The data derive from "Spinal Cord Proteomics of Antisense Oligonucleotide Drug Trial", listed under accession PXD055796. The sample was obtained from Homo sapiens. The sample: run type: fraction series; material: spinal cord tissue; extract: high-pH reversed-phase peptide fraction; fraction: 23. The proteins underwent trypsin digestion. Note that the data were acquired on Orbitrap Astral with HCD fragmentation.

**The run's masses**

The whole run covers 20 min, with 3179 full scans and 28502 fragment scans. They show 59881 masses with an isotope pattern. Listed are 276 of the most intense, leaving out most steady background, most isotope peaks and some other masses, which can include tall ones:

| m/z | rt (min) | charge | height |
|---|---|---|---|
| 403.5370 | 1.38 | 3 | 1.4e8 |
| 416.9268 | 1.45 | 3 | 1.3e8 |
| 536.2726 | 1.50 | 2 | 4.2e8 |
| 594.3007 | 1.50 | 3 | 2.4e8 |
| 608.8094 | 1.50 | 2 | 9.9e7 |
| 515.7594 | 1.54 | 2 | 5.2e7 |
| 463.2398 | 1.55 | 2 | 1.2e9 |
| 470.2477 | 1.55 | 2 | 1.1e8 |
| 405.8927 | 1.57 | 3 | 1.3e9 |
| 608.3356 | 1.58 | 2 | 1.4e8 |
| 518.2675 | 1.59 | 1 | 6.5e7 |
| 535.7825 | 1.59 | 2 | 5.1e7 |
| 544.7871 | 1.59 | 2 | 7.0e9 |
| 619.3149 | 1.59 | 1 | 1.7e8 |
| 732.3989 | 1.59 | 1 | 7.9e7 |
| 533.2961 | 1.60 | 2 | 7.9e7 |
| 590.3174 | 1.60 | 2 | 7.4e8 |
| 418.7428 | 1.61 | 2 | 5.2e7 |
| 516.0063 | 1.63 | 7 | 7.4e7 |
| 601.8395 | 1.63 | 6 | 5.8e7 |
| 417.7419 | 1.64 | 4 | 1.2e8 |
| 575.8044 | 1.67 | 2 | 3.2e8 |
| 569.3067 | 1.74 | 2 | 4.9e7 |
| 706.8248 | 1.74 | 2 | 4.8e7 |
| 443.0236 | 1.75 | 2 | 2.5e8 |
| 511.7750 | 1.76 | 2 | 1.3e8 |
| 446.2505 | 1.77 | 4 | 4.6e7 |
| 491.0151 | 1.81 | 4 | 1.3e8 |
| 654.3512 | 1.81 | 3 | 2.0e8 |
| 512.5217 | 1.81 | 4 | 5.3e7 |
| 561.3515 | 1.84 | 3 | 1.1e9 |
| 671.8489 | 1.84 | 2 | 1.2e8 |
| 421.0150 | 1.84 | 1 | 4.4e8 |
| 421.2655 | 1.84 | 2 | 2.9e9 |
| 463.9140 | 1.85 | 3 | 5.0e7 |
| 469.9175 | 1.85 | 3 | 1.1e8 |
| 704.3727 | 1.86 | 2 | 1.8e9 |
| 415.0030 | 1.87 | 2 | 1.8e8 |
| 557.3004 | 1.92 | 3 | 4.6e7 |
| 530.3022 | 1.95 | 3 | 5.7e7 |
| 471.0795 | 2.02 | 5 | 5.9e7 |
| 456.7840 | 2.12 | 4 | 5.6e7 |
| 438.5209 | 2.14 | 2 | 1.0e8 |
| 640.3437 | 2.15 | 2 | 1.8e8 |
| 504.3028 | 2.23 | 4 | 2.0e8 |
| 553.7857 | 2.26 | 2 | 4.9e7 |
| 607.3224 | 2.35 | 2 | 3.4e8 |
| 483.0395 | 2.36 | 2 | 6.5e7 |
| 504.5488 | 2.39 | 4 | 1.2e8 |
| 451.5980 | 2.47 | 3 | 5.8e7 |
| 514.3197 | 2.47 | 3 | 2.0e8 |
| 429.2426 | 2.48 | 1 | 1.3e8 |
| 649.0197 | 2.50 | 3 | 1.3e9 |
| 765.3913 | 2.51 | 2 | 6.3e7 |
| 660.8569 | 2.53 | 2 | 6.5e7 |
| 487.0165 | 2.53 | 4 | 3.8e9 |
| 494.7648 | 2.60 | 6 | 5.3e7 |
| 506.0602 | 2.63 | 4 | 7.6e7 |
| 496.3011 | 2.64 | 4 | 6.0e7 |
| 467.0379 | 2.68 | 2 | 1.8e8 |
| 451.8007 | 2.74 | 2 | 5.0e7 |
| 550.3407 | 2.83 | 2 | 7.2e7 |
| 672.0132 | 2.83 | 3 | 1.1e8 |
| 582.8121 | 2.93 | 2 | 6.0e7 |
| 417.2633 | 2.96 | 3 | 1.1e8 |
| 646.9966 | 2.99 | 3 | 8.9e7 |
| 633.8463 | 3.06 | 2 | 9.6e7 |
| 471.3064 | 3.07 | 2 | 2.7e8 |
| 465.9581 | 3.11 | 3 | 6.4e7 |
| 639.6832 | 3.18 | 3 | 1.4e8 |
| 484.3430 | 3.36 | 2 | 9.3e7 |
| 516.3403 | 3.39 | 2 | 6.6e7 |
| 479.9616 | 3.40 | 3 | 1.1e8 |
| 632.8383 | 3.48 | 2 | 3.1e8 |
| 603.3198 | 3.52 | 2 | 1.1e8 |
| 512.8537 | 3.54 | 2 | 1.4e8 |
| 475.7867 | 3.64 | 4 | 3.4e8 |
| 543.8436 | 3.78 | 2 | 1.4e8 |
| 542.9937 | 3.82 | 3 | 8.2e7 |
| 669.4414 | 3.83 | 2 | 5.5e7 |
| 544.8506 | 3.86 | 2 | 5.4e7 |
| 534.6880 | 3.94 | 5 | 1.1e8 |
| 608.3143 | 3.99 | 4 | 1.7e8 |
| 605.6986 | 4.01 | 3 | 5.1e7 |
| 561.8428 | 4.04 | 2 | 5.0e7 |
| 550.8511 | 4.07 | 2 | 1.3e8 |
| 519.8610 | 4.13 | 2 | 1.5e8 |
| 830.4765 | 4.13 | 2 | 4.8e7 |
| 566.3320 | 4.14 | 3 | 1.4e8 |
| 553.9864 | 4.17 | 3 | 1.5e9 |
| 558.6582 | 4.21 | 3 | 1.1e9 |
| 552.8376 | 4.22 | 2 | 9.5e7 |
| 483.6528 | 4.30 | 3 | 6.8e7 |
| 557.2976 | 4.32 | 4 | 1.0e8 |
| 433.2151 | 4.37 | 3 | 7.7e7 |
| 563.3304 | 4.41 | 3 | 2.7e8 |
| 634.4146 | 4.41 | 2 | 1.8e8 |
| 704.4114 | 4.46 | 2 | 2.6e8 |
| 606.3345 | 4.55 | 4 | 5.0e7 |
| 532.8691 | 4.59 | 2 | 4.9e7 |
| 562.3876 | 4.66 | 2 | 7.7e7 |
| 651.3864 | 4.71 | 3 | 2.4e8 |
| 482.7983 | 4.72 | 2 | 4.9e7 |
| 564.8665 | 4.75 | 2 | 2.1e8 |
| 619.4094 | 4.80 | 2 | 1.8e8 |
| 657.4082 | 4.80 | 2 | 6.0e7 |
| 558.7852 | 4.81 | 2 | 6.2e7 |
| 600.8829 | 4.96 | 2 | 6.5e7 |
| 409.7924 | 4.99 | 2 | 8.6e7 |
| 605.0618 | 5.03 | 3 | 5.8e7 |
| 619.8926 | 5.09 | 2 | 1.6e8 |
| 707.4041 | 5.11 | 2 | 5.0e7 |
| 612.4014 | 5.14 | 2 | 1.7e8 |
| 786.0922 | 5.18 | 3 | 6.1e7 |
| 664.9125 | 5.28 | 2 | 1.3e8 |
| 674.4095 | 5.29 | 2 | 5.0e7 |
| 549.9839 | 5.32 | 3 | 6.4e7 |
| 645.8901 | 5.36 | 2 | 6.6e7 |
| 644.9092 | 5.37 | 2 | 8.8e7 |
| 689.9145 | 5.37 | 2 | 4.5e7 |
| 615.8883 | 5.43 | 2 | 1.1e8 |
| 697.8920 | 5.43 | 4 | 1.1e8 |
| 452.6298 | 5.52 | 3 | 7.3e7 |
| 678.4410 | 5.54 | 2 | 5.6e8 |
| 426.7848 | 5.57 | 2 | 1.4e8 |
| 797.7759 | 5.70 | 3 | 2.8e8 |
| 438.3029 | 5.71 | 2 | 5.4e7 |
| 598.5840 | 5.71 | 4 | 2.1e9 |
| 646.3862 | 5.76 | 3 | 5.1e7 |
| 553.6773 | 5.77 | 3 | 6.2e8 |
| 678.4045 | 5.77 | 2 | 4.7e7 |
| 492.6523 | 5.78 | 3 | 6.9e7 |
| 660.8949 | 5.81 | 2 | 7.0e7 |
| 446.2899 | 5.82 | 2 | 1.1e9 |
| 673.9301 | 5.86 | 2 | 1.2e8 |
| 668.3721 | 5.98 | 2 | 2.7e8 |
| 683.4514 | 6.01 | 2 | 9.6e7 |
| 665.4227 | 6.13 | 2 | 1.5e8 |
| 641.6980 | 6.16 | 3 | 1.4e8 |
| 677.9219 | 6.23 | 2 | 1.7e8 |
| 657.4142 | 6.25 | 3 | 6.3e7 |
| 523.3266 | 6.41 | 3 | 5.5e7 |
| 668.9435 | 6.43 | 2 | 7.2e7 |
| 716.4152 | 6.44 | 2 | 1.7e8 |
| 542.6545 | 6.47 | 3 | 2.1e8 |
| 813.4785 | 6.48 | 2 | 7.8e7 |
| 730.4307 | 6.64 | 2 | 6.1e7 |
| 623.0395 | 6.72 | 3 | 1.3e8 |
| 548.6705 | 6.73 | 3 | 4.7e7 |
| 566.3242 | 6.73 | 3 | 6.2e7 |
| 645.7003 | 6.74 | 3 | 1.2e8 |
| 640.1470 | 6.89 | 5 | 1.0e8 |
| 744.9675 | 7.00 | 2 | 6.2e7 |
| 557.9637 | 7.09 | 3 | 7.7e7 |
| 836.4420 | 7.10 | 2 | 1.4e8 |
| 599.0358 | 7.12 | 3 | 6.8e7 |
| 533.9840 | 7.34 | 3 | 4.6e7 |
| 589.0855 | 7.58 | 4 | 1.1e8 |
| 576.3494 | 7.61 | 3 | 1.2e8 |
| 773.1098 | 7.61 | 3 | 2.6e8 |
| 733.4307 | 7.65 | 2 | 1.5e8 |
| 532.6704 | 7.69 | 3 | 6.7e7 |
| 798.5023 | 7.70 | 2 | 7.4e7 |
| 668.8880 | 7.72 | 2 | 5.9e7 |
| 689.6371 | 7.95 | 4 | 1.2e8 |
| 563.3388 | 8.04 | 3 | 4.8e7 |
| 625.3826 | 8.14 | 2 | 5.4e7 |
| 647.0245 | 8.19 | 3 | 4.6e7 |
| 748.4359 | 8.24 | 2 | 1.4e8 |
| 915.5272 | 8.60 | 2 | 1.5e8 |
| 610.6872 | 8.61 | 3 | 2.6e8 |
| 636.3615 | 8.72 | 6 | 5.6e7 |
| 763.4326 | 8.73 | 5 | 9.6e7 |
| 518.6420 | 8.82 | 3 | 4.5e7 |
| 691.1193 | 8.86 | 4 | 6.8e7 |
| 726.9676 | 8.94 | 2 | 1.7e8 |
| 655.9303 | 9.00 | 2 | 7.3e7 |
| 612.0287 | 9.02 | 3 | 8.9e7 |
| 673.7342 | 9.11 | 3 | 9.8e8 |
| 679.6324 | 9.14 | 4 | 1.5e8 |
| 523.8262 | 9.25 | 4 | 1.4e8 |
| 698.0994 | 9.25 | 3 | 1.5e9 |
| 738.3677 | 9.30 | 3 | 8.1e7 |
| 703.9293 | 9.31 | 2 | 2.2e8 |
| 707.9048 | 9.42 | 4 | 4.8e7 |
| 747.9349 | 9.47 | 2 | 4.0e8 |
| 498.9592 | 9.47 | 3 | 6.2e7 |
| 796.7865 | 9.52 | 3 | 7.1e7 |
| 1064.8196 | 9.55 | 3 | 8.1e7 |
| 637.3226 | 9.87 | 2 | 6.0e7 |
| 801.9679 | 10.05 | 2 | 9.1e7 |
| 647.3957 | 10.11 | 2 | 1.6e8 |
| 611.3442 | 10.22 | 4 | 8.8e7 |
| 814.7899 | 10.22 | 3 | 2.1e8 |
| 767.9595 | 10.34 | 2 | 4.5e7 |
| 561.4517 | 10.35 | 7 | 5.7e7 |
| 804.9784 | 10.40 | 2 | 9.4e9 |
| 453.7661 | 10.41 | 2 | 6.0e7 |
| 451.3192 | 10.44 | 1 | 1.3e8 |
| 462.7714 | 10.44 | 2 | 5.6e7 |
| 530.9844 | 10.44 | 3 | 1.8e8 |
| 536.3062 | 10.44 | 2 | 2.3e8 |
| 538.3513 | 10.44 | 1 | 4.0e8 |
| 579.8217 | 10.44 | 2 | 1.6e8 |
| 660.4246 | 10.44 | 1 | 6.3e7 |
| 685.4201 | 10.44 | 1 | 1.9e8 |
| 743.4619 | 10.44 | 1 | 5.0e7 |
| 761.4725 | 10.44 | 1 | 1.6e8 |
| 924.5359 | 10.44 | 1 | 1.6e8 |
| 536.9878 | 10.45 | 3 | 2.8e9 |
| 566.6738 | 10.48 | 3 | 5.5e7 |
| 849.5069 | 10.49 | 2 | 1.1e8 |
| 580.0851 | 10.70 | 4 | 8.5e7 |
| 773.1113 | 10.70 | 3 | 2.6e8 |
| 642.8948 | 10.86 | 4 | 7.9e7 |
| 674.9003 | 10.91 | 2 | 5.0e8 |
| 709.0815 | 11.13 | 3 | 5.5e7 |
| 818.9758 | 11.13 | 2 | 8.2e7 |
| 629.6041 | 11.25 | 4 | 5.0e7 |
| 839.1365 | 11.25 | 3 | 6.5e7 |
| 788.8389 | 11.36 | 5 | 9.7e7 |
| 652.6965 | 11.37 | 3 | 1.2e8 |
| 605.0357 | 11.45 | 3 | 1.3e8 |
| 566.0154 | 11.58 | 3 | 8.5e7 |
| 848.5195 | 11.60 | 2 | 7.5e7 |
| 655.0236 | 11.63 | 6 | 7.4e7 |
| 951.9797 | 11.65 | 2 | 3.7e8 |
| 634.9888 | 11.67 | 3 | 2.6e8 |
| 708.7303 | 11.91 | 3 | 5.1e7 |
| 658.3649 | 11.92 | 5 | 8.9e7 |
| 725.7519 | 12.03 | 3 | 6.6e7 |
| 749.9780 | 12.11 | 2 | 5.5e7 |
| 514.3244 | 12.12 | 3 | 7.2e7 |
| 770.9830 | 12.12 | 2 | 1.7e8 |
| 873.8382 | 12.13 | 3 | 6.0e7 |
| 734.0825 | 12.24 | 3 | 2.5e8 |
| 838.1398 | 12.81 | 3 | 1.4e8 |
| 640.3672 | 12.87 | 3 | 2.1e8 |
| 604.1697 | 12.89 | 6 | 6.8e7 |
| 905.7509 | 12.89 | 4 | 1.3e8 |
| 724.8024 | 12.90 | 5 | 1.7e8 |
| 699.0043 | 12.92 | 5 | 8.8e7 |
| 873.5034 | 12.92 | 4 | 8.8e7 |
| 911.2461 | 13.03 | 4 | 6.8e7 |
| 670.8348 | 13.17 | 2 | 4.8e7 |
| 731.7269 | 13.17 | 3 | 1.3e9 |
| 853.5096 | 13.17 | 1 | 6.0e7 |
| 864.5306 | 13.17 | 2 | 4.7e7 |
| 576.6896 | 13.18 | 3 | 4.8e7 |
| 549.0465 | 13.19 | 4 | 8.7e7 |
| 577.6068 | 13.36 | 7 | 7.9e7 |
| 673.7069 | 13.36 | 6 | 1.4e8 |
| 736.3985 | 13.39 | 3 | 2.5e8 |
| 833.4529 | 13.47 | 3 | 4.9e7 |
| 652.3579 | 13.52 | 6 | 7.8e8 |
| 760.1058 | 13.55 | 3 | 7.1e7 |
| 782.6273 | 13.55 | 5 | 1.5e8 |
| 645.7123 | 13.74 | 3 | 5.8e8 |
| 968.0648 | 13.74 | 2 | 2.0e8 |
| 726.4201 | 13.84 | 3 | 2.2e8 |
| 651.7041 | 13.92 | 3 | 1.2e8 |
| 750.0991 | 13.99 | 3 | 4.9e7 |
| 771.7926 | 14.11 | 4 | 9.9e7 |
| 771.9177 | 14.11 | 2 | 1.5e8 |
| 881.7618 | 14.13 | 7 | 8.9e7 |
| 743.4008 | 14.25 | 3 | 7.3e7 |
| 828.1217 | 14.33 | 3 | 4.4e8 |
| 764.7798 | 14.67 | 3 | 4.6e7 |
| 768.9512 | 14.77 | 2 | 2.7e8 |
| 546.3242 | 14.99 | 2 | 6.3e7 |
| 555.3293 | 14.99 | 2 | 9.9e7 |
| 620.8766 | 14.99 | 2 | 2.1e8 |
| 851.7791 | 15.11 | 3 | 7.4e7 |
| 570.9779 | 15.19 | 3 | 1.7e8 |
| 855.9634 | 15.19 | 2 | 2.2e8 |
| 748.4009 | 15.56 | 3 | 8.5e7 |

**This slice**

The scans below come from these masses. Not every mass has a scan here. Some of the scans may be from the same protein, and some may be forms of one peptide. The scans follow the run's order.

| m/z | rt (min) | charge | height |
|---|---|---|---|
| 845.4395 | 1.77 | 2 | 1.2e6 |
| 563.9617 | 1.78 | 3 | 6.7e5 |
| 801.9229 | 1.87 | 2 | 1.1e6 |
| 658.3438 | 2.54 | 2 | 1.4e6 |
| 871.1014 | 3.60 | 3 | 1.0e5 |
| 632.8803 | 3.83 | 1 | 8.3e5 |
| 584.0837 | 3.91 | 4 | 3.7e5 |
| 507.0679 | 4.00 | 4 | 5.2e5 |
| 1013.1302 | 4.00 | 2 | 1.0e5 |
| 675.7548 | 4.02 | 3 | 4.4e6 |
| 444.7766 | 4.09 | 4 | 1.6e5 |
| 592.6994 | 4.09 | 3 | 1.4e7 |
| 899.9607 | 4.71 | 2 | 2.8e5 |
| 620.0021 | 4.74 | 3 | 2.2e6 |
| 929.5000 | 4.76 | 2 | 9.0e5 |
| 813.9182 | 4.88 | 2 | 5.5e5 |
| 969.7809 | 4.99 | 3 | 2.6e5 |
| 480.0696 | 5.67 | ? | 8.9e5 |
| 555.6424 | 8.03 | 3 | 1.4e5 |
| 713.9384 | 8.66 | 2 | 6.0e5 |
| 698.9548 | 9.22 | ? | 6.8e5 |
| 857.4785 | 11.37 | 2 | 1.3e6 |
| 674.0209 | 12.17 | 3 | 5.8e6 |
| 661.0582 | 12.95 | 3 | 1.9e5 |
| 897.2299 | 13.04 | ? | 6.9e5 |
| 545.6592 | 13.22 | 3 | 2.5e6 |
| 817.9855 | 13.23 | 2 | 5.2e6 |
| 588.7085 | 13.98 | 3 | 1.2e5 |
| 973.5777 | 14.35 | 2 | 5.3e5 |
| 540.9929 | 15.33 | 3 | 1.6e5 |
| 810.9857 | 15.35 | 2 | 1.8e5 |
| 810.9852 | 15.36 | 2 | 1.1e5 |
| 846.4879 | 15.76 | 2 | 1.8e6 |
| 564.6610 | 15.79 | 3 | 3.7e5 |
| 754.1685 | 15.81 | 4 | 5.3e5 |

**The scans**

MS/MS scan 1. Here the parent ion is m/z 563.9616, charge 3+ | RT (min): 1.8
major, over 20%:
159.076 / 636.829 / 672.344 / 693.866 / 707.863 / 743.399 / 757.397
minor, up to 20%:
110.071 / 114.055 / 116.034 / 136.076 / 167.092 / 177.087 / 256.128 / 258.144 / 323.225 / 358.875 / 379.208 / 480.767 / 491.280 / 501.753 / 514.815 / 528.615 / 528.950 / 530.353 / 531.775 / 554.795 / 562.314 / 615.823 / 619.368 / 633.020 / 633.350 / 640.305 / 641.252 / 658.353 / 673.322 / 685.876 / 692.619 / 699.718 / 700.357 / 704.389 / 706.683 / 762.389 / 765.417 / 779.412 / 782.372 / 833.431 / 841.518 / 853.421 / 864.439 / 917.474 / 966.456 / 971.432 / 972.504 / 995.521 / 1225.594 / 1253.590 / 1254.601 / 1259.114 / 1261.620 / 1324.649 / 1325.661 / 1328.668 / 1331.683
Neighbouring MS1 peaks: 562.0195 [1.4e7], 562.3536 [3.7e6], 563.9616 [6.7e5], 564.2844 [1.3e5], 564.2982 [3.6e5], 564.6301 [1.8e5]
Candidate: (tmtpro)-GEAAAERPGEAAVAS
How sure: very high, 99%
Source protein: Myristoylated alanine-rich C-kinase substrate (MARCKS, P29966)
Fragment annotation: 707.863 [b12^2]; 672.344 [b11^2]; 636.829 [b10^2]; 757.397 [b13^2]; 159.076 [y2-H2O]; 562.314 [b3]; 177.087 [y2]; 633.350 [b4]; 1325.661 [b11-H2O]; 491.280 [b2]; 972.504 [b7-NH3]; 258.144 [y3-H2O]; 833.431 [b6]; 704.389 [b5]

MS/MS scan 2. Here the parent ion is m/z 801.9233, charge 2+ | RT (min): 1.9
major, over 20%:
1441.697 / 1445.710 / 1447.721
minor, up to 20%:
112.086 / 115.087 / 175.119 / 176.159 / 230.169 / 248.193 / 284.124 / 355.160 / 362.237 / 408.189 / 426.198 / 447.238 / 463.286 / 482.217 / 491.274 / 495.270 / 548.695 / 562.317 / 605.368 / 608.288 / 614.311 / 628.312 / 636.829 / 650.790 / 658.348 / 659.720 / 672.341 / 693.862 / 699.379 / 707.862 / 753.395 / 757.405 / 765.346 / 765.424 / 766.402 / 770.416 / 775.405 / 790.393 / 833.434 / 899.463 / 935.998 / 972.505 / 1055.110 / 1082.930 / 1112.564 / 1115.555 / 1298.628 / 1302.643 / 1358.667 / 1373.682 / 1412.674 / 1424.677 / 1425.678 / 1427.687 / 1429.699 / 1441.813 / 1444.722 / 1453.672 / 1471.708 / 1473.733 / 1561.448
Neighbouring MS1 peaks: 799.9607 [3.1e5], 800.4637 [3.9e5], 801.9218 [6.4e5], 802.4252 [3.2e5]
Compared with scan 1, the neutral mass is about 87.03 Da lighter. Recurring here: scan 1's b2, b3, b6, b10^2, b11^2, b12^2 and b13^2.
Candidate: (tmtpro)-GEAAAERPGEAAVA
How sure: very high, 99%
Source protein: Myristoylated alanine-rich C-kinase substrate (MARCKS, P29966)
Fragment annotation: 770.416 [y8]; 614.311 [y7]; 495.270 [b7^2]; 1112.564 [y12]; 284.124 [int PGE]; 833.434 [b6]; 707.862 [b12^2]; 491.274 [b2]; 972.505 [b7-NH3]; 628.312 [b10-NH3^2]; 355.160 [int PGEA]; 562.317 [b3]; 636.829 [b10^2]; 672.341 [b11^2]; 757.405 [b13^2]; 753.395 [y8-NH3]; 899.463 [y9]; 426.198 [int PGEAA]; 463.286 [a2]; 112.086 [Imm-R-NH3]; 362.237 [b1]

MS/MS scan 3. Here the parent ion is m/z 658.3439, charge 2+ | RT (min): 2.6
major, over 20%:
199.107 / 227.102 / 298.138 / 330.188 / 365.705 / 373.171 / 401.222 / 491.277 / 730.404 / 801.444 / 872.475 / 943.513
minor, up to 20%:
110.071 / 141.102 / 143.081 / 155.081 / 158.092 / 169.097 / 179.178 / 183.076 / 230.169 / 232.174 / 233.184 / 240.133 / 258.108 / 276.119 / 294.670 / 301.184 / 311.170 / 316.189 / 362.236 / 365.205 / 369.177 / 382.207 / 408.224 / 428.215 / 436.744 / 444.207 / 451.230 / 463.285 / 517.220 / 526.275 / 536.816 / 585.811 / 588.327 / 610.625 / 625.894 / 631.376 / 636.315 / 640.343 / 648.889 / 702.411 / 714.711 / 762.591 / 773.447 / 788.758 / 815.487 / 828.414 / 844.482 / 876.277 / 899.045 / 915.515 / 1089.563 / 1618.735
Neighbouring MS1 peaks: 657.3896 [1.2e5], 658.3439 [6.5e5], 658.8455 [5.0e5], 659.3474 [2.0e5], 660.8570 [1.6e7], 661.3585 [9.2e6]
Candidate: (tmtpro)-GEPAAAAAPEAG
How sure: very high, 99%
Source protein: Myristoylated alanine-rich C-kinase substrate (MARCKS, P29966)
Fragment annotation: 227.102 [int EP]; 872.475 [b7]; 943.513 [b8]; 199.107 [int EP-CO]; 491.277 [b2]; 373.171 [y4]; 801.444 [b6]; 298.138 [int EPA]; 730.404 [b5]; 844.482 [a7]; 258.108 [y3-H2O]; 362.236 [b1]; 463.285 [a2]; 588.327 [b3]; 169.097 [int PA]; 276.119 [y3]; 141.102 [int PA-CO]; 311.170 [int PAAA]; 369.177 [int EPAA]; 702.411 [a5]; 444.207 [y5]; 915.515 [a8]; 382.207 [int PAAAA]; 773.447 [a6]; 240.133 [int PAA]; 143.081 [int AA]

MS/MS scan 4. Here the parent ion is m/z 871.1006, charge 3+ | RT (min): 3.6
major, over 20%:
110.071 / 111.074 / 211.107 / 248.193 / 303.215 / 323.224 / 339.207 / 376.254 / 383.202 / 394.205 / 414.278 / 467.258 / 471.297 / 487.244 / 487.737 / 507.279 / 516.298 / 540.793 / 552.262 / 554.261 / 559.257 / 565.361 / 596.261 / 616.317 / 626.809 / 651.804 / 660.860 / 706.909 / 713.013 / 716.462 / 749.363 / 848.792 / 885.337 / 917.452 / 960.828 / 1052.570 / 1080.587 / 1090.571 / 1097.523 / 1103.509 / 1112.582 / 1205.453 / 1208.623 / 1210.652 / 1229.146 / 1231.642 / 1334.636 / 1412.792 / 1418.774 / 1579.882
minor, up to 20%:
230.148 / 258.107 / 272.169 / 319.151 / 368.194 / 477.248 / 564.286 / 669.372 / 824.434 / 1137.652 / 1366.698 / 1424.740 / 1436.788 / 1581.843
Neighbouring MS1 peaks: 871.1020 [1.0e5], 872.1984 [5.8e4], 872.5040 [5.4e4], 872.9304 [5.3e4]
Candidate: (tmtpro)-EEEGPAGEAAASQPQAPTSVPGAR
How sure: high, 90%
Source protein: DNA polymerase epsilon subunit 4 (POLE4, Q9NR33)
Fragment annotation: 917.452 [b6]; 1080.587 [y11]; 383.202 [y4-NH3]; 749.363 [b4]; 540.793 [y11^2]; 1103.509 [b8]; 1208.623 [y12]; 669.372 [y7-H2O]; 1366.698 [y14]

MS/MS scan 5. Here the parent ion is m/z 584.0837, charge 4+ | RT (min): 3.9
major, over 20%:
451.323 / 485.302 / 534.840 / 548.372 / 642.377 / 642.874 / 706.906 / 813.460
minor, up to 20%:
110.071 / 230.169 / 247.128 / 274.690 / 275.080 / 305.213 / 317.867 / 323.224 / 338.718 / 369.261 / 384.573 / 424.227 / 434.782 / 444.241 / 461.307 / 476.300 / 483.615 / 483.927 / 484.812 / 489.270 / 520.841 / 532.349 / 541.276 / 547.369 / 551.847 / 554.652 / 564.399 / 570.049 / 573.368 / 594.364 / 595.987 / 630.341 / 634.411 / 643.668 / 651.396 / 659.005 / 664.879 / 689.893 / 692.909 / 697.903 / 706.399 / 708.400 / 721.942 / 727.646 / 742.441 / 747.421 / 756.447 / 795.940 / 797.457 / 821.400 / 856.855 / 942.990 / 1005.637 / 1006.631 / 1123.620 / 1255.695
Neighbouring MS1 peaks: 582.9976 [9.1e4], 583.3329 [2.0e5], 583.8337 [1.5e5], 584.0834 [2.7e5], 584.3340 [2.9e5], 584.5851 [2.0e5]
Candidate: (tmtpro)-K(tmtpro)MTVTDQVNC(cam)PK(tmtpro)
How sure: very high, 99%
Source protein: Apolipoprotein D (APOD, P05090)
Fragment annotation: 548.372 [y2]; 706.906 [b7^2]; 534.840 [b4^2]; 642.874 [b6^2]; 813.460 [b9^2]; 485.302 [b3^2]; 451.323 [y1]; 274.690 [y2^2]; 756.447 [b8^2]; 476.300 [b3-H2O^2]; 697.903 [b7-H2O^2]; 305.213 [intact tag]; 275.080 [int NC(cam)]; 708.400 [y3]; 434.782 [b2^2]; 369.261 [b1^2]

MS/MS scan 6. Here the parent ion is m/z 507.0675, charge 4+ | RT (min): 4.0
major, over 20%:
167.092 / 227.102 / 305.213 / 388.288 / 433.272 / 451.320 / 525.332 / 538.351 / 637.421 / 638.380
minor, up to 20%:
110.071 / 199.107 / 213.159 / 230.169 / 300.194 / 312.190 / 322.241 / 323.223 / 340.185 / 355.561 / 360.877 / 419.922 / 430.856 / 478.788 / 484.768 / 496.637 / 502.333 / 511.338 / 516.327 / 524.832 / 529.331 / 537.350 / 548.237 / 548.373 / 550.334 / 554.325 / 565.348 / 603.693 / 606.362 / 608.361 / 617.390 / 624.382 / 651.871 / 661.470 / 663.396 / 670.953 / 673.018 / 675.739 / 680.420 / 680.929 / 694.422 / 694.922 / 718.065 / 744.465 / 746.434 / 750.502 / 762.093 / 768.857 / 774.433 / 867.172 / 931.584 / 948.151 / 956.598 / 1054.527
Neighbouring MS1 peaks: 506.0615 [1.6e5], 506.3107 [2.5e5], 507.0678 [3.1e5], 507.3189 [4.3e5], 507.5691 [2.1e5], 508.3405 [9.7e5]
Candidate: (tmtpro)-QPSK(tmtpro)PEIVSK(tmtpro)
How sure: very high, 99%
Source protein: CD166 antigen (ALCAM, Q13740)
Fragment annotation: 525.332 [b4^2]; 538.351 [y2]; 638.380 [b6^2]; 227.102 [int PE]; 451.320 [y1]; 433.272 [b1]; 305.213 [intact tag]; 637.421 [y3]; 694.922 [b7^2]; 199.107 [int PE-CO]; 516.327 [b4-H2O^2]; 340.185 [int PEI]; 300.194 [int IVS]; 617.390 [int PSK(tmtpro)]; 750.502 [y4]; 746.434 [int SK(tmtpro)PE]; 502.333 [a2]; 213.159 [int IV]; 565.348 [b5-NH3^2]

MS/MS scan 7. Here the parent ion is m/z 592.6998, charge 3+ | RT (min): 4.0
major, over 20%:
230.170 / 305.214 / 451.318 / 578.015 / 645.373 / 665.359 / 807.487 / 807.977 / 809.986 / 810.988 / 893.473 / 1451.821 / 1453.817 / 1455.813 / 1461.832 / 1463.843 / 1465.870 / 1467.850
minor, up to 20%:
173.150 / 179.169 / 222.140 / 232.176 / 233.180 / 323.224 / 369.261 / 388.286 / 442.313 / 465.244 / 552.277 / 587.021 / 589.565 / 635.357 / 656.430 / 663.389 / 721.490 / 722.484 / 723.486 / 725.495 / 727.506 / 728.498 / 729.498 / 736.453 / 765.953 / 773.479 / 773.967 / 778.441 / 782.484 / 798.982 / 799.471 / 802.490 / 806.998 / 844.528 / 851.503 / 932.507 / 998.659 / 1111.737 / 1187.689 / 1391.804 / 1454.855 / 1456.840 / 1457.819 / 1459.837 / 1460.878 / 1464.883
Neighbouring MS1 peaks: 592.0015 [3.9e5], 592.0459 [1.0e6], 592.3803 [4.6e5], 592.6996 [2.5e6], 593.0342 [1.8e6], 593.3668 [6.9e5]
Candidate: (tmtpro)-C(cam)SLIDK(tmtpro)K(tmtpro)
How sure: very high, 99%
Source protein: CD166 antigen (ALCAM, Q13740)
Fragment annotation: 893.473 [b5]; 305.214 [intact tag]; 451.318 [y1]; 665.359 [b3]; 998.659 [y3]; 442.313 [y2^2]; 552.277 [b2]; 656.430 [y6^2]; 465.244 [b1]; 778.441 [b4]; 587.021 [p-NH3^3]; 663.389 [b6^2]; 1111.737 [y4]

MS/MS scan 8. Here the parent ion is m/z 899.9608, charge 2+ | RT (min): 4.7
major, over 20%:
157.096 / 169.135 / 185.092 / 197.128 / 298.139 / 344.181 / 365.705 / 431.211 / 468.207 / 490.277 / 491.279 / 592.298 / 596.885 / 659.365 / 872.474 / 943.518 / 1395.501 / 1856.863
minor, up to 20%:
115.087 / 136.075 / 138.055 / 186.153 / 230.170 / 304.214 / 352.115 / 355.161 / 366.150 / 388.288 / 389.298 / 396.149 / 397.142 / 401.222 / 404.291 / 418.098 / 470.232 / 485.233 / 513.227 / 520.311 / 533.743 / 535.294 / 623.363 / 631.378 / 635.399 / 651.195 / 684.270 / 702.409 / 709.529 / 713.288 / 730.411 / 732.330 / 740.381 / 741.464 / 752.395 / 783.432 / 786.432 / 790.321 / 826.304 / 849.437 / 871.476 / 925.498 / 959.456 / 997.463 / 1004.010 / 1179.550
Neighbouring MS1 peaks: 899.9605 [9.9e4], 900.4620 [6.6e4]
Compared with scan 3, the neutral mass is about 483.23 Da heavier. Shared peaks include that scan's b2, b5, b7 and b8.
Candidate: (tmtpro)-GEPAAAAAPEAGASPVE
How sure: high, 85%
Source protein: Myristoylated alanine-rich C-kinase substrate (MARCKS, P29966)
Fragment annotation: 872.474 [b7]; 344.181 [y3]; 943.518 [b8]; 491.279 [b2]; 298.139 [int EPA]; 659.365 [b4]; 431.211 [y4]; 513.227 [int PEAGAS]; 783.432 [b6-H2O]; 355.161 [int PEAG]; 925.498 [b8-H2O]; 702.409 [a5]; 730.411 [b5]

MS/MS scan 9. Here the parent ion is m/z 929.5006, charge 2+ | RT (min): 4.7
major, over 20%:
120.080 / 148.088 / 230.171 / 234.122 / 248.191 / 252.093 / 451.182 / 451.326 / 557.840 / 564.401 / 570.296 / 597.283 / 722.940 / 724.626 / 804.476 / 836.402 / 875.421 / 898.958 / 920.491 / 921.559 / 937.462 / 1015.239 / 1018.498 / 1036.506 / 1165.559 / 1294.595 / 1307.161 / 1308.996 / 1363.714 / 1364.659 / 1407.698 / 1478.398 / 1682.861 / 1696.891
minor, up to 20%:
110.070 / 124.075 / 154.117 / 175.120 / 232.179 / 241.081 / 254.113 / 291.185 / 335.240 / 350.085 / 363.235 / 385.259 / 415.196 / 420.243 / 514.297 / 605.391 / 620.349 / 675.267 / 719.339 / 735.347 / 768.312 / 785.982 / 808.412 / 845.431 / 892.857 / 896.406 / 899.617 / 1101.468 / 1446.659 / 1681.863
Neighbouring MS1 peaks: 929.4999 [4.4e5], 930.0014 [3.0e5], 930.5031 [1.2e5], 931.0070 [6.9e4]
Candidate: (tmtpro)-DGEETTVEEIK(tmtpro)
How sure: very high, 99%
Source protein: Medium-chain acyl-CoA ligase ACSF2, mitochondrial (ACSF2, Q96CM8)
Fragment annotation: 1165.559 [b8]; 451.326 [y1]; 1294.595 [b9]; 804.476 [y4-H2O]; 1407.698 [b10]; 937.462 [b6]; 920.491 [p-H2O^2]; 1036.506 [b7]; 921.559 [y5]; 836.402 [b5]; 564.401 [y2]; 1018.498 [b7-H2O]; 1363.714 [y9-H2O]; 420.243 [b1]; 735.347 [b4]

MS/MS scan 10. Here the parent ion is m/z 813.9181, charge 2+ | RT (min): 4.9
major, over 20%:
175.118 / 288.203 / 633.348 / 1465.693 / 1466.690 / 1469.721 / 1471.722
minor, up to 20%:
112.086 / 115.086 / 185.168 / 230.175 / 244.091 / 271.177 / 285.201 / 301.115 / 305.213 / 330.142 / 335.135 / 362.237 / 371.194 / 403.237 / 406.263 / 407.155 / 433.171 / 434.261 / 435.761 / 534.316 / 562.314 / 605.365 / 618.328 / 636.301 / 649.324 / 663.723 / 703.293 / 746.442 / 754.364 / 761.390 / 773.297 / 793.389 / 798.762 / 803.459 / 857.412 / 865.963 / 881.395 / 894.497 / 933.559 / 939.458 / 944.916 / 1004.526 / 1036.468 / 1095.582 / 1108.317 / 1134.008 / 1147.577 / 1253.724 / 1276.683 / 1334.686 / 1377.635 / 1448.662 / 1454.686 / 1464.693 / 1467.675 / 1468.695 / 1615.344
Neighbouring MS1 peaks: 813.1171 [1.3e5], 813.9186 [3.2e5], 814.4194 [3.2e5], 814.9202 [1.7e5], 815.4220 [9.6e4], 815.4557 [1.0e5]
Candidate: (tmtpro)-EQAIGEYEDLR
How sure: very high, 99%
Source protein: Shootin-1 (SHTN1, A0MZ66)
Fragment annotation: 288.203 [y2]; 633.348 [b3]; 175.118 [y1]; 434.261 [b1]; 881.395 [y7]; 562.314 [b2]; 271.177 [y2-NH3]; 403.237 [y3]; 112.086 [Imm-R-NH3]; 803.459 [b5]; 1095.582 [b7]; 534.316 [a2]; 746.442 [b4]; 406.263 [a1]; 371.194 [int AIGE]; 305.213 [intact tag]; 605.365 [a3]

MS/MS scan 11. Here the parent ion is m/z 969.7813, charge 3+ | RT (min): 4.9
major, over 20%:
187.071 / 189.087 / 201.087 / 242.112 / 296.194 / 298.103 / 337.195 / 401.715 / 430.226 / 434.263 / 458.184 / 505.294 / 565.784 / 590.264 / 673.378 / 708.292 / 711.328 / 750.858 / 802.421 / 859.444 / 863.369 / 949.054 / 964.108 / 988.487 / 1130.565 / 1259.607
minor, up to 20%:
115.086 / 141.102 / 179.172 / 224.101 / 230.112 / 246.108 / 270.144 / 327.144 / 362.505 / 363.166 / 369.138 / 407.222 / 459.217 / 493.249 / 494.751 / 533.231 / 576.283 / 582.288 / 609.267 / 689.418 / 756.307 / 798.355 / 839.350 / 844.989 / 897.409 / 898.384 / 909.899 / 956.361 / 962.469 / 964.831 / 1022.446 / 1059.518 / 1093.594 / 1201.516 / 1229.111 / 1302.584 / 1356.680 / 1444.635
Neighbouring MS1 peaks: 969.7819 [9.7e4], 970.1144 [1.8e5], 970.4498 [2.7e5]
Candidate: (tmtpro)-EAPAEGEAAEPGSPTAAEGEAASAASSTS
How sure: high, 90%
Source protein: Myristoylated alanine-rich C-kinase substrate (MARCKS, P29966)
Fragment annotation: 1259.607 [b10]; 673.378 [b4]; 802.421 [b5]; 505.294 [b2]; 859.444 [b6]; 1130.565 [b9]; 189.087 [y2-H2O]; 964.108 [p-NH3^3]; 242.112 [int PGS]; 434.263 [b1]; 863.369 [y10-H2O]; 988.487 [b7]; 230.112 [int AAS]; 224.101 [int PGS-H2O]; 1356.680 [b11]; 246.108 [int ASS]; 1059.518 [b8]; 270.144 [int PTA]

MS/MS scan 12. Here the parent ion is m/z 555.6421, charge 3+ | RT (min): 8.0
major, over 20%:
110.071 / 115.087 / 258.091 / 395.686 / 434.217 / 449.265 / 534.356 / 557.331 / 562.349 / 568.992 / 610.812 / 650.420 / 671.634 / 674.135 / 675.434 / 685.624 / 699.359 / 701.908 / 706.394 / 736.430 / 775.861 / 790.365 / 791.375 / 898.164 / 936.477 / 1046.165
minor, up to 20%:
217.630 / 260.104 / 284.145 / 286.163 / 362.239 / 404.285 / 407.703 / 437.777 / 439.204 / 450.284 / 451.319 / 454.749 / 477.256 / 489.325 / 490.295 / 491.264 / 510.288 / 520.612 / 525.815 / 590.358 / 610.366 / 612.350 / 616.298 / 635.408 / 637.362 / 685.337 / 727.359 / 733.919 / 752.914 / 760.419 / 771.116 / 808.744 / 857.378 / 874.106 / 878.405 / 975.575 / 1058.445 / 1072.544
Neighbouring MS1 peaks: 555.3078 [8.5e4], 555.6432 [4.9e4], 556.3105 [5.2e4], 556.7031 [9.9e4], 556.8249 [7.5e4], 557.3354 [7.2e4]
Candidate: (tmtpro)-GSIIISPC(cam)VVC(cam)R
How sure: very high, 99%
Source protein: DnaJ homolog subfamily A member 3, mitochondrial (DNAJA3, Q96EY1)
Fragment annotation: 562.349 [b3]; 534.356 [a3]; 675.434 [b4]; 395.686 [y6^2]; 449.265 [b2]; 790.365 [y6]; 434.217 [y3]; 439.204 [y7^2]; 362.239 [b1]

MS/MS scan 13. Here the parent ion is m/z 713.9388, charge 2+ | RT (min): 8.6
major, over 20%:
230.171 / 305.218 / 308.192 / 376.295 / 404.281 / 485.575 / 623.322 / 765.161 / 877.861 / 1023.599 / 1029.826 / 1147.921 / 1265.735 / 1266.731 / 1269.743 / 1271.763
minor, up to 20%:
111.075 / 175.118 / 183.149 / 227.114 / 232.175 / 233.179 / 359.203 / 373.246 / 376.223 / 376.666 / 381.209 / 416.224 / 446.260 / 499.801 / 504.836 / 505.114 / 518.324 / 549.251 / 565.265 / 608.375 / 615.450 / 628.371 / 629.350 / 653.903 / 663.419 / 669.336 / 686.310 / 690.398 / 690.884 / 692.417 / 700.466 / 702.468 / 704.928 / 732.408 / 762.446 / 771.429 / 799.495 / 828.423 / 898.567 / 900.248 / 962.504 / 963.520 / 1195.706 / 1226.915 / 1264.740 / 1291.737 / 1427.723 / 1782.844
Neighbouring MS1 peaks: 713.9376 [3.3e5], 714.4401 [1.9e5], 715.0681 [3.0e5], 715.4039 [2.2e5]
Candidate: (tmtpro)-VGGPLAVLGPSR
How sure: high, 90%
Source protein: SH2B adapter protein 1 (SH2B1, Q9NRF2)
Fragment annotation: 1023.599 [y11]; 404.281 [b1]; 799.495 [b6]; 518.324 [b3]; 416.224 [y4]; 628.371 [y6]; 175.118 [y1]; 898.567 [b7]; 359.203 [y3]; 704.928 [p-H2O^2]

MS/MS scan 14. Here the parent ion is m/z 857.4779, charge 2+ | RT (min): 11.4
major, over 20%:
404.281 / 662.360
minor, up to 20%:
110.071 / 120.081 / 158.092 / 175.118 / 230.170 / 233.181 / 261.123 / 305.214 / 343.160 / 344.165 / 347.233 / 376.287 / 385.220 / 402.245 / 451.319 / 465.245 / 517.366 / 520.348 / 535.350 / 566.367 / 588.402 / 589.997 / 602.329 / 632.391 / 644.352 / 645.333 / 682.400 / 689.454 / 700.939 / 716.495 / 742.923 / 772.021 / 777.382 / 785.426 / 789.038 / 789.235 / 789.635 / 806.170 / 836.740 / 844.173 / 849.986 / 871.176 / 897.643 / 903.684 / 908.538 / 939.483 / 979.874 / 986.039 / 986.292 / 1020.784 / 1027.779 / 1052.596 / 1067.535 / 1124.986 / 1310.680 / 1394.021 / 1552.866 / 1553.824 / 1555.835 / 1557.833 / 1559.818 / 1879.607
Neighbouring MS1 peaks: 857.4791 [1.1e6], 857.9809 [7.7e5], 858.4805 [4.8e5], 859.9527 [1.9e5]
Candidate: (tmtpro)-VLATTFDPYLGGR
How sure: very high, 99%
Source protein: Heat shock 70 kDa protein 4L (HSPA4L, O95757)
Fragment annotation: 662.360 [y6]; 404.281 [b1]; 1052.596 [b7]; 376.287 [a1]; 517.366 [b2]; 305.214 [intact tag]; 175.118 [y1]; 1310.680 [y12]; 588.402 [b3]; 645.333 [y6-NH3]; 261.123 [int PY]; 120.081 [Imm-F]; 689.454 [b4]; 158.092 [y1-NH3]; 402.245 [y4]; 385.220 [y4-NH3]; 777.382 [y7]

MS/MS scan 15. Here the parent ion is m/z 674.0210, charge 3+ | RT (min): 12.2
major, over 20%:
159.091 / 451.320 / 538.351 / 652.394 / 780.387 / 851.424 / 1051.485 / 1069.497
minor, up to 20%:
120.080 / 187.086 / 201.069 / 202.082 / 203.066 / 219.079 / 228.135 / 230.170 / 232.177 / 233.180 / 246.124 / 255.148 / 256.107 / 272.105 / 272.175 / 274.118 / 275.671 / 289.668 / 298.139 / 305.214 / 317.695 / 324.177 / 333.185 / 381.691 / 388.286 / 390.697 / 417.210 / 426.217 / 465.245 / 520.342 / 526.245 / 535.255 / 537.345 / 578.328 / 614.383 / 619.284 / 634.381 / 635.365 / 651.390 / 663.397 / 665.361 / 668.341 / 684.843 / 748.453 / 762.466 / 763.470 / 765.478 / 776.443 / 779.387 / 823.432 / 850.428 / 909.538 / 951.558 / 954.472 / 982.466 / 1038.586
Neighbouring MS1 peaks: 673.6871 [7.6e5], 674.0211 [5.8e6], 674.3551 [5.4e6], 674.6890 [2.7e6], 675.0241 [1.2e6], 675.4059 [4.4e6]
Candidate: (tmtpro)-C(cam)ISDAMSWLNSK(tmtpro)
How sure: very high, 99%
Source protein: Heat shock 70 kDa protein 4L (HSPA4L, O95757)
Fragment annotation: 159.091 [Imm-W]; 851.424 [b5]; 652.394 [y3]; 780.387 [b4]; 1051.485 [b7-H2O]; 538.351 [y2]; 451.320 [y1]; 1069.497 [b7]; 982.466 [b6]; 465.245 [b1]; 765.478 [y4]; 635.365 [y3-NH3]; 578.328 [b2]; 305.214 [intact tag]; 274.118 [int SW]; 748.453 [y4-NH3]; 634.381 [y3-H2O]; 246.124 [int SW-CO]; 665.361 [b3]; 1038.586 [y6]; 520.342 [y2-H2O]; 219.079 [int MS]; 317.695 [y3-H2O^2]; 228.135 [int LN]; 202.082 [int NS]; 954.472 [a6]; 668.341 [p-NH3^3]; 203.066 [int SD]; 201.069 [int MS-H2O]; 951.558 [y5]; 256.107 [int SW-H2O]; 823.432 [a5]

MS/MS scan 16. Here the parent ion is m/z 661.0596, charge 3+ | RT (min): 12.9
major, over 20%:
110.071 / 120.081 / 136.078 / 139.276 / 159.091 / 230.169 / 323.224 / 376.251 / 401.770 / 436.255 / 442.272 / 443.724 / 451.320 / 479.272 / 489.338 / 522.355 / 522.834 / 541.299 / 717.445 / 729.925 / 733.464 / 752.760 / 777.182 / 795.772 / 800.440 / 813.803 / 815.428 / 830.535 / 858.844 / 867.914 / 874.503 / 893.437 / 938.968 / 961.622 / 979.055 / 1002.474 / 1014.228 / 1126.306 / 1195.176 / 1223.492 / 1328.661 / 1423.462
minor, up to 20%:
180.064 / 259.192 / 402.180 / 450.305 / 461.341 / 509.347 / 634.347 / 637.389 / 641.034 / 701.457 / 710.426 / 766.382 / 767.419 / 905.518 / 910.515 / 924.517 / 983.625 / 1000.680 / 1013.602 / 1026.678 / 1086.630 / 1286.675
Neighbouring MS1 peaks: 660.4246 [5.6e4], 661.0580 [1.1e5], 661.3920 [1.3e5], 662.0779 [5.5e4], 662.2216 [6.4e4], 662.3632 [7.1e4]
Candidate: (tmtpro)-AIIDILTHYDAK(tmtpro)
How sure: very high, 99%
Source protein: Phosphatidylinositol 5-phosphate 4-kinase type-2 alpha (PIP4K2A, P48426)
Fragment annotation: 717.445 [b4]; 110.071 [Imm-H]; 376.251 [b1]; 451.320 [y1]; 800.440 [y4]; 522.355 [y2]; 489.338 [b2]; 830.535 [b5]; 136.078 [Imm-Y]; 402.180 [int THY]; 461.341 [a2]; 637.389 [y3]

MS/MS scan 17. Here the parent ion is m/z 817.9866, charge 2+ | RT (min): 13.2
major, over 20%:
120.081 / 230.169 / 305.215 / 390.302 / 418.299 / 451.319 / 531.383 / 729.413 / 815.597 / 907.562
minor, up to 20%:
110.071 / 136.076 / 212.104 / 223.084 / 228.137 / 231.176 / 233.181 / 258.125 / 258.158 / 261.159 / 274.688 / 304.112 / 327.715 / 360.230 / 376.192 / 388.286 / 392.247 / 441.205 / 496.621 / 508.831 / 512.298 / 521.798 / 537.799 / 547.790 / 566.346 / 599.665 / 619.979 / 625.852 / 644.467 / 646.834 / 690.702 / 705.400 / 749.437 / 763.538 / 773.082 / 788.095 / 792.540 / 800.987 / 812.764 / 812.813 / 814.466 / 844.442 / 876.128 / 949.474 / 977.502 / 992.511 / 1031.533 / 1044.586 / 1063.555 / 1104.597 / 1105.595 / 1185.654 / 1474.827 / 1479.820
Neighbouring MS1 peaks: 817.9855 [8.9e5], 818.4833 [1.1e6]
Candidate: (tmtpro)-LLLFDYDK(tmtpro)
How sure: very high, 99%
Source protein: Ubiquitin-like modifier-activating enzyme 5 (UBA5, Q9GZZ9)
Fragment annotation: 418.299 [b1]; 531.383 [b2]; 451.319 [y1]; 305.215 [intact tag]; 390.302 [a1]; 729.413 [y3]; 120.081 [Imm-F]; 644.467 [b3]; 844.442 [y4]; 136.076 [Imm-Y]; 566.346 [y2]; 1104.597 [y6]

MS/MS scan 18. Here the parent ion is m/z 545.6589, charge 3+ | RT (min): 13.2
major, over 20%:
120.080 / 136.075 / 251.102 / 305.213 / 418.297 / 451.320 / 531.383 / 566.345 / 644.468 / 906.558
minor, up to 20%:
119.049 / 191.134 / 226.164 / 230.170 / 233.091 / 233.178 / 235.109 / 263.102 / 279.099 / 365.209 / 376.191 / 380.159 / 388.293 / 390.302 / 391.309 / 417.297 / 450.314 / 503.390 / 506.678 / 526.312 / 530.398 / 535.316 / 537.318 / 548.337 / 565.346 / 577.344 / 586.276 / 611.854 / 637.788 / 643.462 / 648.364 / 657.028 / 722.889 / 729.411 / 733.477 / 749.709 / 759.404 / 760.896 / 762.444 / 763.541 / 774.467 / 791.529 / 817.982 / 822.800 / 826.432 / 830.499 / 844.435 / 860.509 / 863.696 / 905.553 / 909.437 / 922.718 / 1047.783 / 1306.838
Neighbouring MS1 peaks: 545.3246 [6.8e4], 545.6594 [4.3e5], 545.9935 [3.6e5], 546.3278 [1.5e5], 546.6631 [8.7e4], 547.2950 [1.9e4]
The same neutral mass as scan 17, in a different charge state and at about the same time. Shared peaks include scan 17's b1, b2, b3, y1, y2, y3 and y4.
Candidate: (tmtpro)-LLLFDYDK(tmtpro)
How sure: very high, 99%
Source protein: Ubiquitin-like modifier-activating enzyme 5 (UBA5, Q9GZZ9)
Fragment annotation: 136.075 [Imm-Y]; 120.080 [Imm-F]; 531.383 [b2]; 566.345 [y2]; 418.297 [b1]; 451.320 [y1]; 906.558 [b5]; 644.468 [b3]; 251.102 [int DY-CO]; 305.213 [intact tag]; 263.102 [int FD]; 279.099 [int DY]; 729.411 [y3]; 791.529 [b4]; 548.337 [y2-H2O]; 844.435 [y4]; 826.432 [y4-H2O]; 503.390 [a2]; 763.541 [a4]; 365.209 [y3^2]; 235.109 [int FD-CO]; 390.302 [a1]; 817.982 [p^2]; 226.164 [y1^2]

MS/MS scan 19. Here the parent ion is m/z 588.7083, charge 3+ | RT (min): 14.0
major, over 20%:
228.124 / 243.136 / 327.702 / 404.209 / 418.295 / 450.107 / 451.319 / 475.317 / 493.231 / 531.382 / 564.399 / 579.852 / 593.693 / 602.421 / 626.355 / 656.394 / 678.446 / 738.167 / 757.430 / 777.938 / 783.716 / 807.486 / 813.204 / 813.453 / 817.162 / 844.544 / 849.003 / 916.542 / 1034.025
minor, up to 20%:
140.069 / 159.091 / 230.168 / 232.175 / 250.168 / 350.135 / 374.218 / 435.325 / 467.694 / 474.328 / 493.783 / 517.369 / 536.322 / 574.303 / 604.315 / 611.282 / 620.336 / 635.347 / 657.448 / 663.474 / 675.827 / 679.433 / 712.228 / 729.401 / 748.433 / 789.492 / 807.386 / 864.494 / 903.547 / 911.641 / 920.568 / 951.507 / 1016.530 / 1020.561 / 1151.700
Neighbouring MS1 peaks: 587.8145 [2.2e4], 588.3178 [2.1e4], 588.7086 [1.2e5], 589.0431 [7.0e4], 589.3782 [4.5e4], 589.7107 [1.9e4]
Candidate: (tmtpro)-ILAIELENLK(tmtpro)
How sure: very high, 99%
Source protein: Shootin-1 (SHTN1, A0MZ66)
Fragment annotation: 451.319 [y1]; 602.421 [b3]; 844.544 [b5]; 678.446 [y3]; 418.295 [b1]; 531.382 [b2]; 564.399 [y2]; 807.486 [y4]; 920.568 [y5]; 903.547 [y5-NH3]

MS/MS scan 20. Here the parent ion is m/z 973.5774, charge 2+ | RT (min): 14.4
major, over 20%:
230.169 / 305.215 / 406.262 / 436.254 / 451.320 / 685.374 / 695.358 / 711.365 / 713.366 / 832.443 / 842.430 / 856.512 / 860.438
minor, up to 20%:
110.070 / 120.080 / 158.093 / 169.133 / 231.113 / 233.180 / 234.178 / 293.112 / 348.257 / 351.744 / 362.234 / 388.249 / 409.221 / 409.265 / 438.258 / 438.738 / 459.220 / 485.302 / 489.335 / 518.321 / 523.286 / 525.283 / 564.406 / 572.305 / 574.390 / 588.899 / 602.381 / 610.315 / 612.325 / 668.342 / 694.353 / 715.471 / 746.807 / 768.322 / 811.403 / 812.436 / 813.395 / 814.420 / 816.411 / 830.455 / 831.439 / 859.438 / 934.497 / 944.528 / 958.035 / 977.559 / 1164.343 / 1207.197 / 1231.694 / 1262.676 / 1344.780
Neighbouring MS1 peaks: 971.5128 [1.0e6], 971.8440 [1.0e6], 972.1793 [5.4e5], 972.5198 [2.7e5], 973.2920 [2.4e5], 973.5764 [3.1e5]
Candidate: (tmtpro)-TPVLFDIYEIK(tmtpro)
How sure: very high, 99%
Source protein: Annexin A11 (ANXA11, P50995)
Fragment annotation: 406.262 [b1]; 305.215 [intact tag]; 856.512 [y4]; 451.320 [y1]; 715.471 [b4]; 977.559 [b6]; 485.302 [y5^2]; 1344.780 [y8]; 120.080 [Imm-F]; 602.381 [b3]; 574.390 [a3]; 564.406 [y2]; 1231.694 [y7]

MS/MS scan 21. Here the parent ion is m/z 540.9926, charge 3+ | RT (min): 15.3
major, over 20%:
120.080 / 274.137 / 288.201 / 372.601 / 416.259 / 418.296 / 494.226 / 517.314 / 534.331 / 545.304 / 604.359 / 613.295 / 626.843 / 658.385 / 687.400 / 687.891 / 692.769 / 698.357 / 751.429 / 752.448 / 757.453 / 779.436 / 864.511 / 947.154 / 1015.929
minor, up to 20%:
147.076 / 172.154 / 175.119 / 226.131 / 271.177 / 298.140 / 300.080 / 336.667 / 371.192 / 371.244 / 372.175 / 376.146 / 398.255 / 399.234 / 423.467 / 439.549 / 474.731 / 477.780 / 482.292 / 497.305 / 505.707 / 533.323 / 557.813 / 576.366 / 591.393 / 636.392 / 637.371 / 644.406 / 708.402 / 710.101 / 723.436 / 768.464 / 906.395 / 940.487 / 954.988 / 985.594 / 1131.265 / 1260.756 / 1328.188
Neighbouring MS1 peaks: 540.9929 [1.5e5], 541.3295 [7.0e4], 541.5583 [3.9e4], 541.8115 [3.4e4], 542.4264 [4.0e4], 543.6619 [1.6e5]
Candidate: (tmtpro)-LDAFLVLEQLR
How sure: very high, 99%
Source protein: Myosin-11 (MYH11, P35749)
Fragment annotation: 864.511 [b5]; 751.429 [b4]; 658.385 [y5]; 604.359 [b3]; 120.080 [Imm-F]; 757.453 [y6]; 418.296 [b1]; 416.259 [y3]; 545.304 [y4]; 288.201 [y2]; 723.436 [a4]; 576.366 [a3]; 175.119 [y1]; 371.192 [int LEQ]; 271.177 [y2-NH3]; 533.323 [b2]; 399.234 [y3-NH3]

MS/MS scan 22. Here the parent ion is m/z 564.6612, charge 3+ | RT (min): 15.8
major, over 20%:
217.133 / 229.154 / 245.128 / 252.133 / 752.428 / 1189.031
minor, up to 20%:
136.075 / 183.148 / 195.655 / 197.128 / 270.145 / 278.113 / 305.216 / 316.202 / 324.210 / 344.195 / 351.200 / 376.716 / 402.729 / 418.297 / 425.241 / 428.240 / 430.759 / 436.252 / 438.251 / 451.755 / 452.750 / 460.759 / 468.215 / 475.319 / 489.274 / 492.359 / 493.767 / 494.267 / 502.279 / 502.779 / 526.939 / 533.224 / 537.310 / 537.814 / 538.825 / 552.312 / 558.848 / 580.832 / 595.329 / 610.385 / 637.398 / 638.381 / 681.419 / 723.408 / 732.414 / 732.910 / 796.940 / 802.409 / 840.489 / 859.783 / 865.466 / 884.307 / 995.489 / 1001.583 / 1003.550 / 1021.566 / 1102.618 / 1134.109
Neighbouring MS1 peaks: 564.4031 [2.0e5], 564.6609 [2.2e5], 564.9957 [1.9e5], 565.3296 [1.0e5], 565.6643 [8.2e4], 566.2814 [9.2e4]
Candidate: (tmtpro)-IGYNPATVPFVPI
How sure: very high, 99%
Source protein: Elongation factor 1-alpha 2 (EEF1A2, Q05639)
Fragment annotation: 229.154 [y2]; 752.428 [b4]; 252.133 [int PAT-H2O]; 1003.550 [b7-H2O]; 475.319 [b2]; 344.195 [int VPF]; 136.075 [Imm-Y]; 610.385 [a3]; 638.381 [b3]; 1102.618 [b8-H2O]; 270.145 [int PAT]; 1021.566 [b7]; 305.216 [intact tag]; 418.297 [b1]

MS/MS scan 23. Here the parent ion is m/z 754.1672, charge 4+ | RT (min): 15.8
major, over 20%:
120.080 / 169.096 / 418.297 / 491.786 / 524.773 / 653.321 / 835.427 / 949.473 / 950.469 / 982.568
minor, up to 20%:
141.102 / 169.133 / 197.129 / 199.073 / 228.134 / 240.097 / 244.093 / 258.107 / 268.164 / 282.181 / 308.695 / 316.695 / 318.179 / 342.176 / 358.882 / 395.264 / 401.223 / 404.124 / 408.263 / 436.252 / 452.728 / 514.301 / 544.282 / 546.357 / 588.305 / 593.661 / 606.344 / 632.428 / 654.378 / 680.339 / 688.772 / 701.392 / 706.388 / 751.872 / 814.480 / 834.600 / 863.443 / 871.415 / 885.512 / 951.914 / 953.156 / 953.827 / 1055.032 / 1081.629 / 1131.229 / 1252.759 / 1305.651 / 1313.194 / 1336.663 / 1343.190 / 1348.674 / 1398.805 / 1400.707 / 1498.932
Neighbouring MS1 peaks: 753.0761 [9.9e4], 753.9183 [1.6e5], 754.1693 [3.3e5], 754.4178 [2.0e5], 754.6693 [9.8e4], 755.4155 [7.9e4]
Candidate: (tmtpro)-LQC(cam)ENVQEIPVFGIVPAIIQTPSR at M+1
How sure: very high, 99%
Source protein: Disintegrin and metalloproteinase domain-containing protein 9 (ADAM9, Q13443)
Fragment annotation: 982.568 [y9]; 491.786 [y9^2]; 950.469 [b5 M+1]; 418.297 [b1]; 835.427 [b4]; 169.096 [int PA]; 120.080 [Imm-F]; 949.473 [b5]; 546.357 [b2]; 814.480 [y7]; 706.388 [b3]; 342.176 [y3-NH3]; 1398.805 [y13]; 197.129 [int PV]; 169.133 [int PV-CO]; 701.392 [y6]; 1305.651 [b8]; 244.093 [int EN]; 588.305 [y5]; 885.512 [y8]; 514.301 [int PVFGI]; 228.134 [int VQ]; 1081.629 [y10]; 258.107 [int QE]; 404.124 [int C(cam)EN]; 268.164 [int VPA]; 318.179 [int FGI]; 240.097 [int QE-H2O]; 282.181 [int PAI]; 1400.707 [b9-H2O]; 395.264 [int PAII]; 141.102 [int PA-CO]

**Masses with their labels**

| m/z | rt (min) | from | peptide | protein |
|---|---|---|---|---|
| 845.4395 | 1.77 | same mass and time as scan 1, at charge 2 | (tmtpro)-GEAAAERPGEAAVAS | MARCKS |
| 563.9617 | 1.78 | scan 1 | (tmtpro)-GEAAAERPGEAAVAS | MARCKS |
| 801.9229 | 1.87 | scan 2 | (tmtpro)-GEAAAERPGEAAVA | MARCKS |
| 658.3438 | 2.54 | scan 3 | (tmtpro)-GEPAAAAAPEAG | MARCKS |
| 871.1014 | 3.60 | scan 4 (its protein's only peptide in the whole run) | (tmtpro)-EEEGPAGEAAASQPQAPTSVPGAR | POLE4 (rests on one peptide) |
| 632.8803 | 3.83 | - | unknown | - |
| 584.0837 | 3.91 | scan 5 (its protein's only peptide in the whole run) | (tmtpro)-K(tmtpro)MTVTDQVNC(cam)PK(tmtpro) | APOD (rests on one peptide) |
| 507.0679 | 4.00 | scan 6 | (tmtpro)-QPSK(tmtpro)PEIVSK(tmtpro) | ALCAM |
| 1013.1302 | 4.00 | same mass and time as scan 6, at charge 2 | (tmtpro)-QPSK(tmtpro)PEIVSK(tmtpro) | ALCAM |
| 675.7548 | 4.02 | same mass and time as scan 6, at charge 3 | (tmtpro)-QPSK(tmtpro)PEIVSK(tmtpro) | ALCAM |
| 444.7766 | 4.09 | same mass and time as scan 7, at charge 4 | (tmtpro)-C(cam)SLIDK(tmtpro)K(tmtpro) | ALCAM |
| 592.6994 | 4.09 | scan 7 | (tmtpro)-C(cam)SLIDK(tmtpro)K(tmtpro) | ALCAM |
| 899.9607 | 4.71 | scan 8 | (tmtpro)-GEPAAAAAPEAGASPVE | MARCKS |
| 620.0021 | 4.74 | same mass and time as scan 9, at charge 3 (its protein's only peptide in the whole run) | (tmtpro)-DGEETTVEEIK(tmtpro) | ACSF2 (rests on one peptide) |
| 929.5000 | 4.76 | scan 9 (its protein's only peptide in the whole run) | (tmtpro)-DGEETTVEEIK(tmtpro) | ACSF2 (rests on one peptide) |
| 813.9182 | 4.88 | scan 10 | (tmtpro)-EQAIGEYEDLR | SHTN1 |
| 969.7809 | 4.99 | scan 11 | (tmtpro)-EAPAEGEAAEPGSPTAAEGEAASAASSTS | MARCKS |
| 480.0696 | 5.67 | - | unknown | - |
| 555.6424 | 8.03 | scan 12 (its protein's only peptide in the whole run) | (tmtpro)-GSIIISPC(cam)VVC(cam)R | DNAJA3 (rests on one peptide) |
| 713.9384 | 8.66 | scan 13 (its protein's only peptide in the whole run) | (tmtpro)-VGGPLAVLGPSR | SH2B1 (rests on one peptide) |
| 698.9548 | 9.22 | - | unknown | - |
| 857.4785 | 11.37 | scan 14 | (tmtpro)-VLATTFDPYLGGR | HSPA4L |
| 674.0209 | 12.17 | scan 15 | (tmtpro)-C(cam)ISDAMSWLNSK(tmtpro) | HSPA4L |
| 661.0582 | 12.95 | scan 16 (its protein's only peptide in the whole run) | (tmtpro)-AIIDILTHYDAK(tmtpro) | PIP4K2A (rests on one peptide) |
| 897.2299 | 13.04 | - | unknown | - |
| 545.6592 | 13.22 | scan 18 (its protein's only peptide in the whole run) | (tmtpro)-LLLFDYDK(tmtpro) | UBA5 (rests on one peptide) |
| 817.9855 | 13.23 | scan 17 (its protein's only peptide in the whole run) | (tmtpro)-LLLFDYDK(tmtpro) | UBA5 (rests on one peptide) |
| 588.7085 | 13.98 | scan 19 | (tmtpro)-ILAIELENLK(tmtpro) | SHTN1 |
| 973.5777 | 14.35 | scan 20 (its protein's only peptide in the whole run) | (tmtpro)-TPVLFDIYEIK(tmtpro) | ANXA11 (rests on one peptide) |
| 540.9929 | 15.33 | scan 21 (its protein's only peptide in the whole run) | (tmtpro)-LDAFLVLEQLR | MYH11 (rests on one peptide) |
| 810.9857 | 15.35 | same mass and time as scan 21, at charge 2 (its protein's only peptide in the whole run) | (tmtpro)-LDAFLVLEQLR | MYH11 (rests on one peptide) |
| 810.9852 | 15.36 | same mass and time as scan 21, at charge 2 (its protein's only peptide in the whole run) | (tmtpro)-LDAFLVLEQLR | MYH11 (rests on one peptide) |
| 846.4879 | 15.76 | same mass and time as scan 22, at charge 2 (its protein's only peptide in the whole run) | (tmtpro)-IGYNPATVPFVPI | EEF1A2 (rests on one peptide) |
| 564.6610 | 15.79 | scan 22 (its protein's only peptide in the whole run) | (tmtpro)-IGYNPATVPFVPI | EEF1A2 (rests on one peptide) |
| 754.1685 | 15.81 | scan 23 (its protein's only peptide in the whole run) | (tmtpro)-LQC(cam)ENVQEIPVFGIVPAIIQTPSR at M+1 | ADAM9 (rests on one peptide) |

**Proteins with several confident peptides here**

- Scans 1, 2, 3, 8 and 11: 5 peptides of Myristoylated alanine-rich C-kinase substrate (MARCKS, P29966). These scans cover residues 12-26, 88-104 and 106-134 of its 332 residues.
- Scans 6 and 7: 2 peptides of CD166 antigen (ALCAM, Q13740). These scans cover residues 133-142 and 313-319 of its 583 residues.
- Scans 10 and 19: 2 peptides of Shootin-1 (SHTN1, A0MZ66). These scans cover residues 18-28 and 160-169 of its 631 residues.
- Scans 14 and 15: 2 peptides of Heat shock 70 kDa protein 4L (HSPA4L, O95757). These scans cover residues 222-234 and 740-751 of its 839 residues.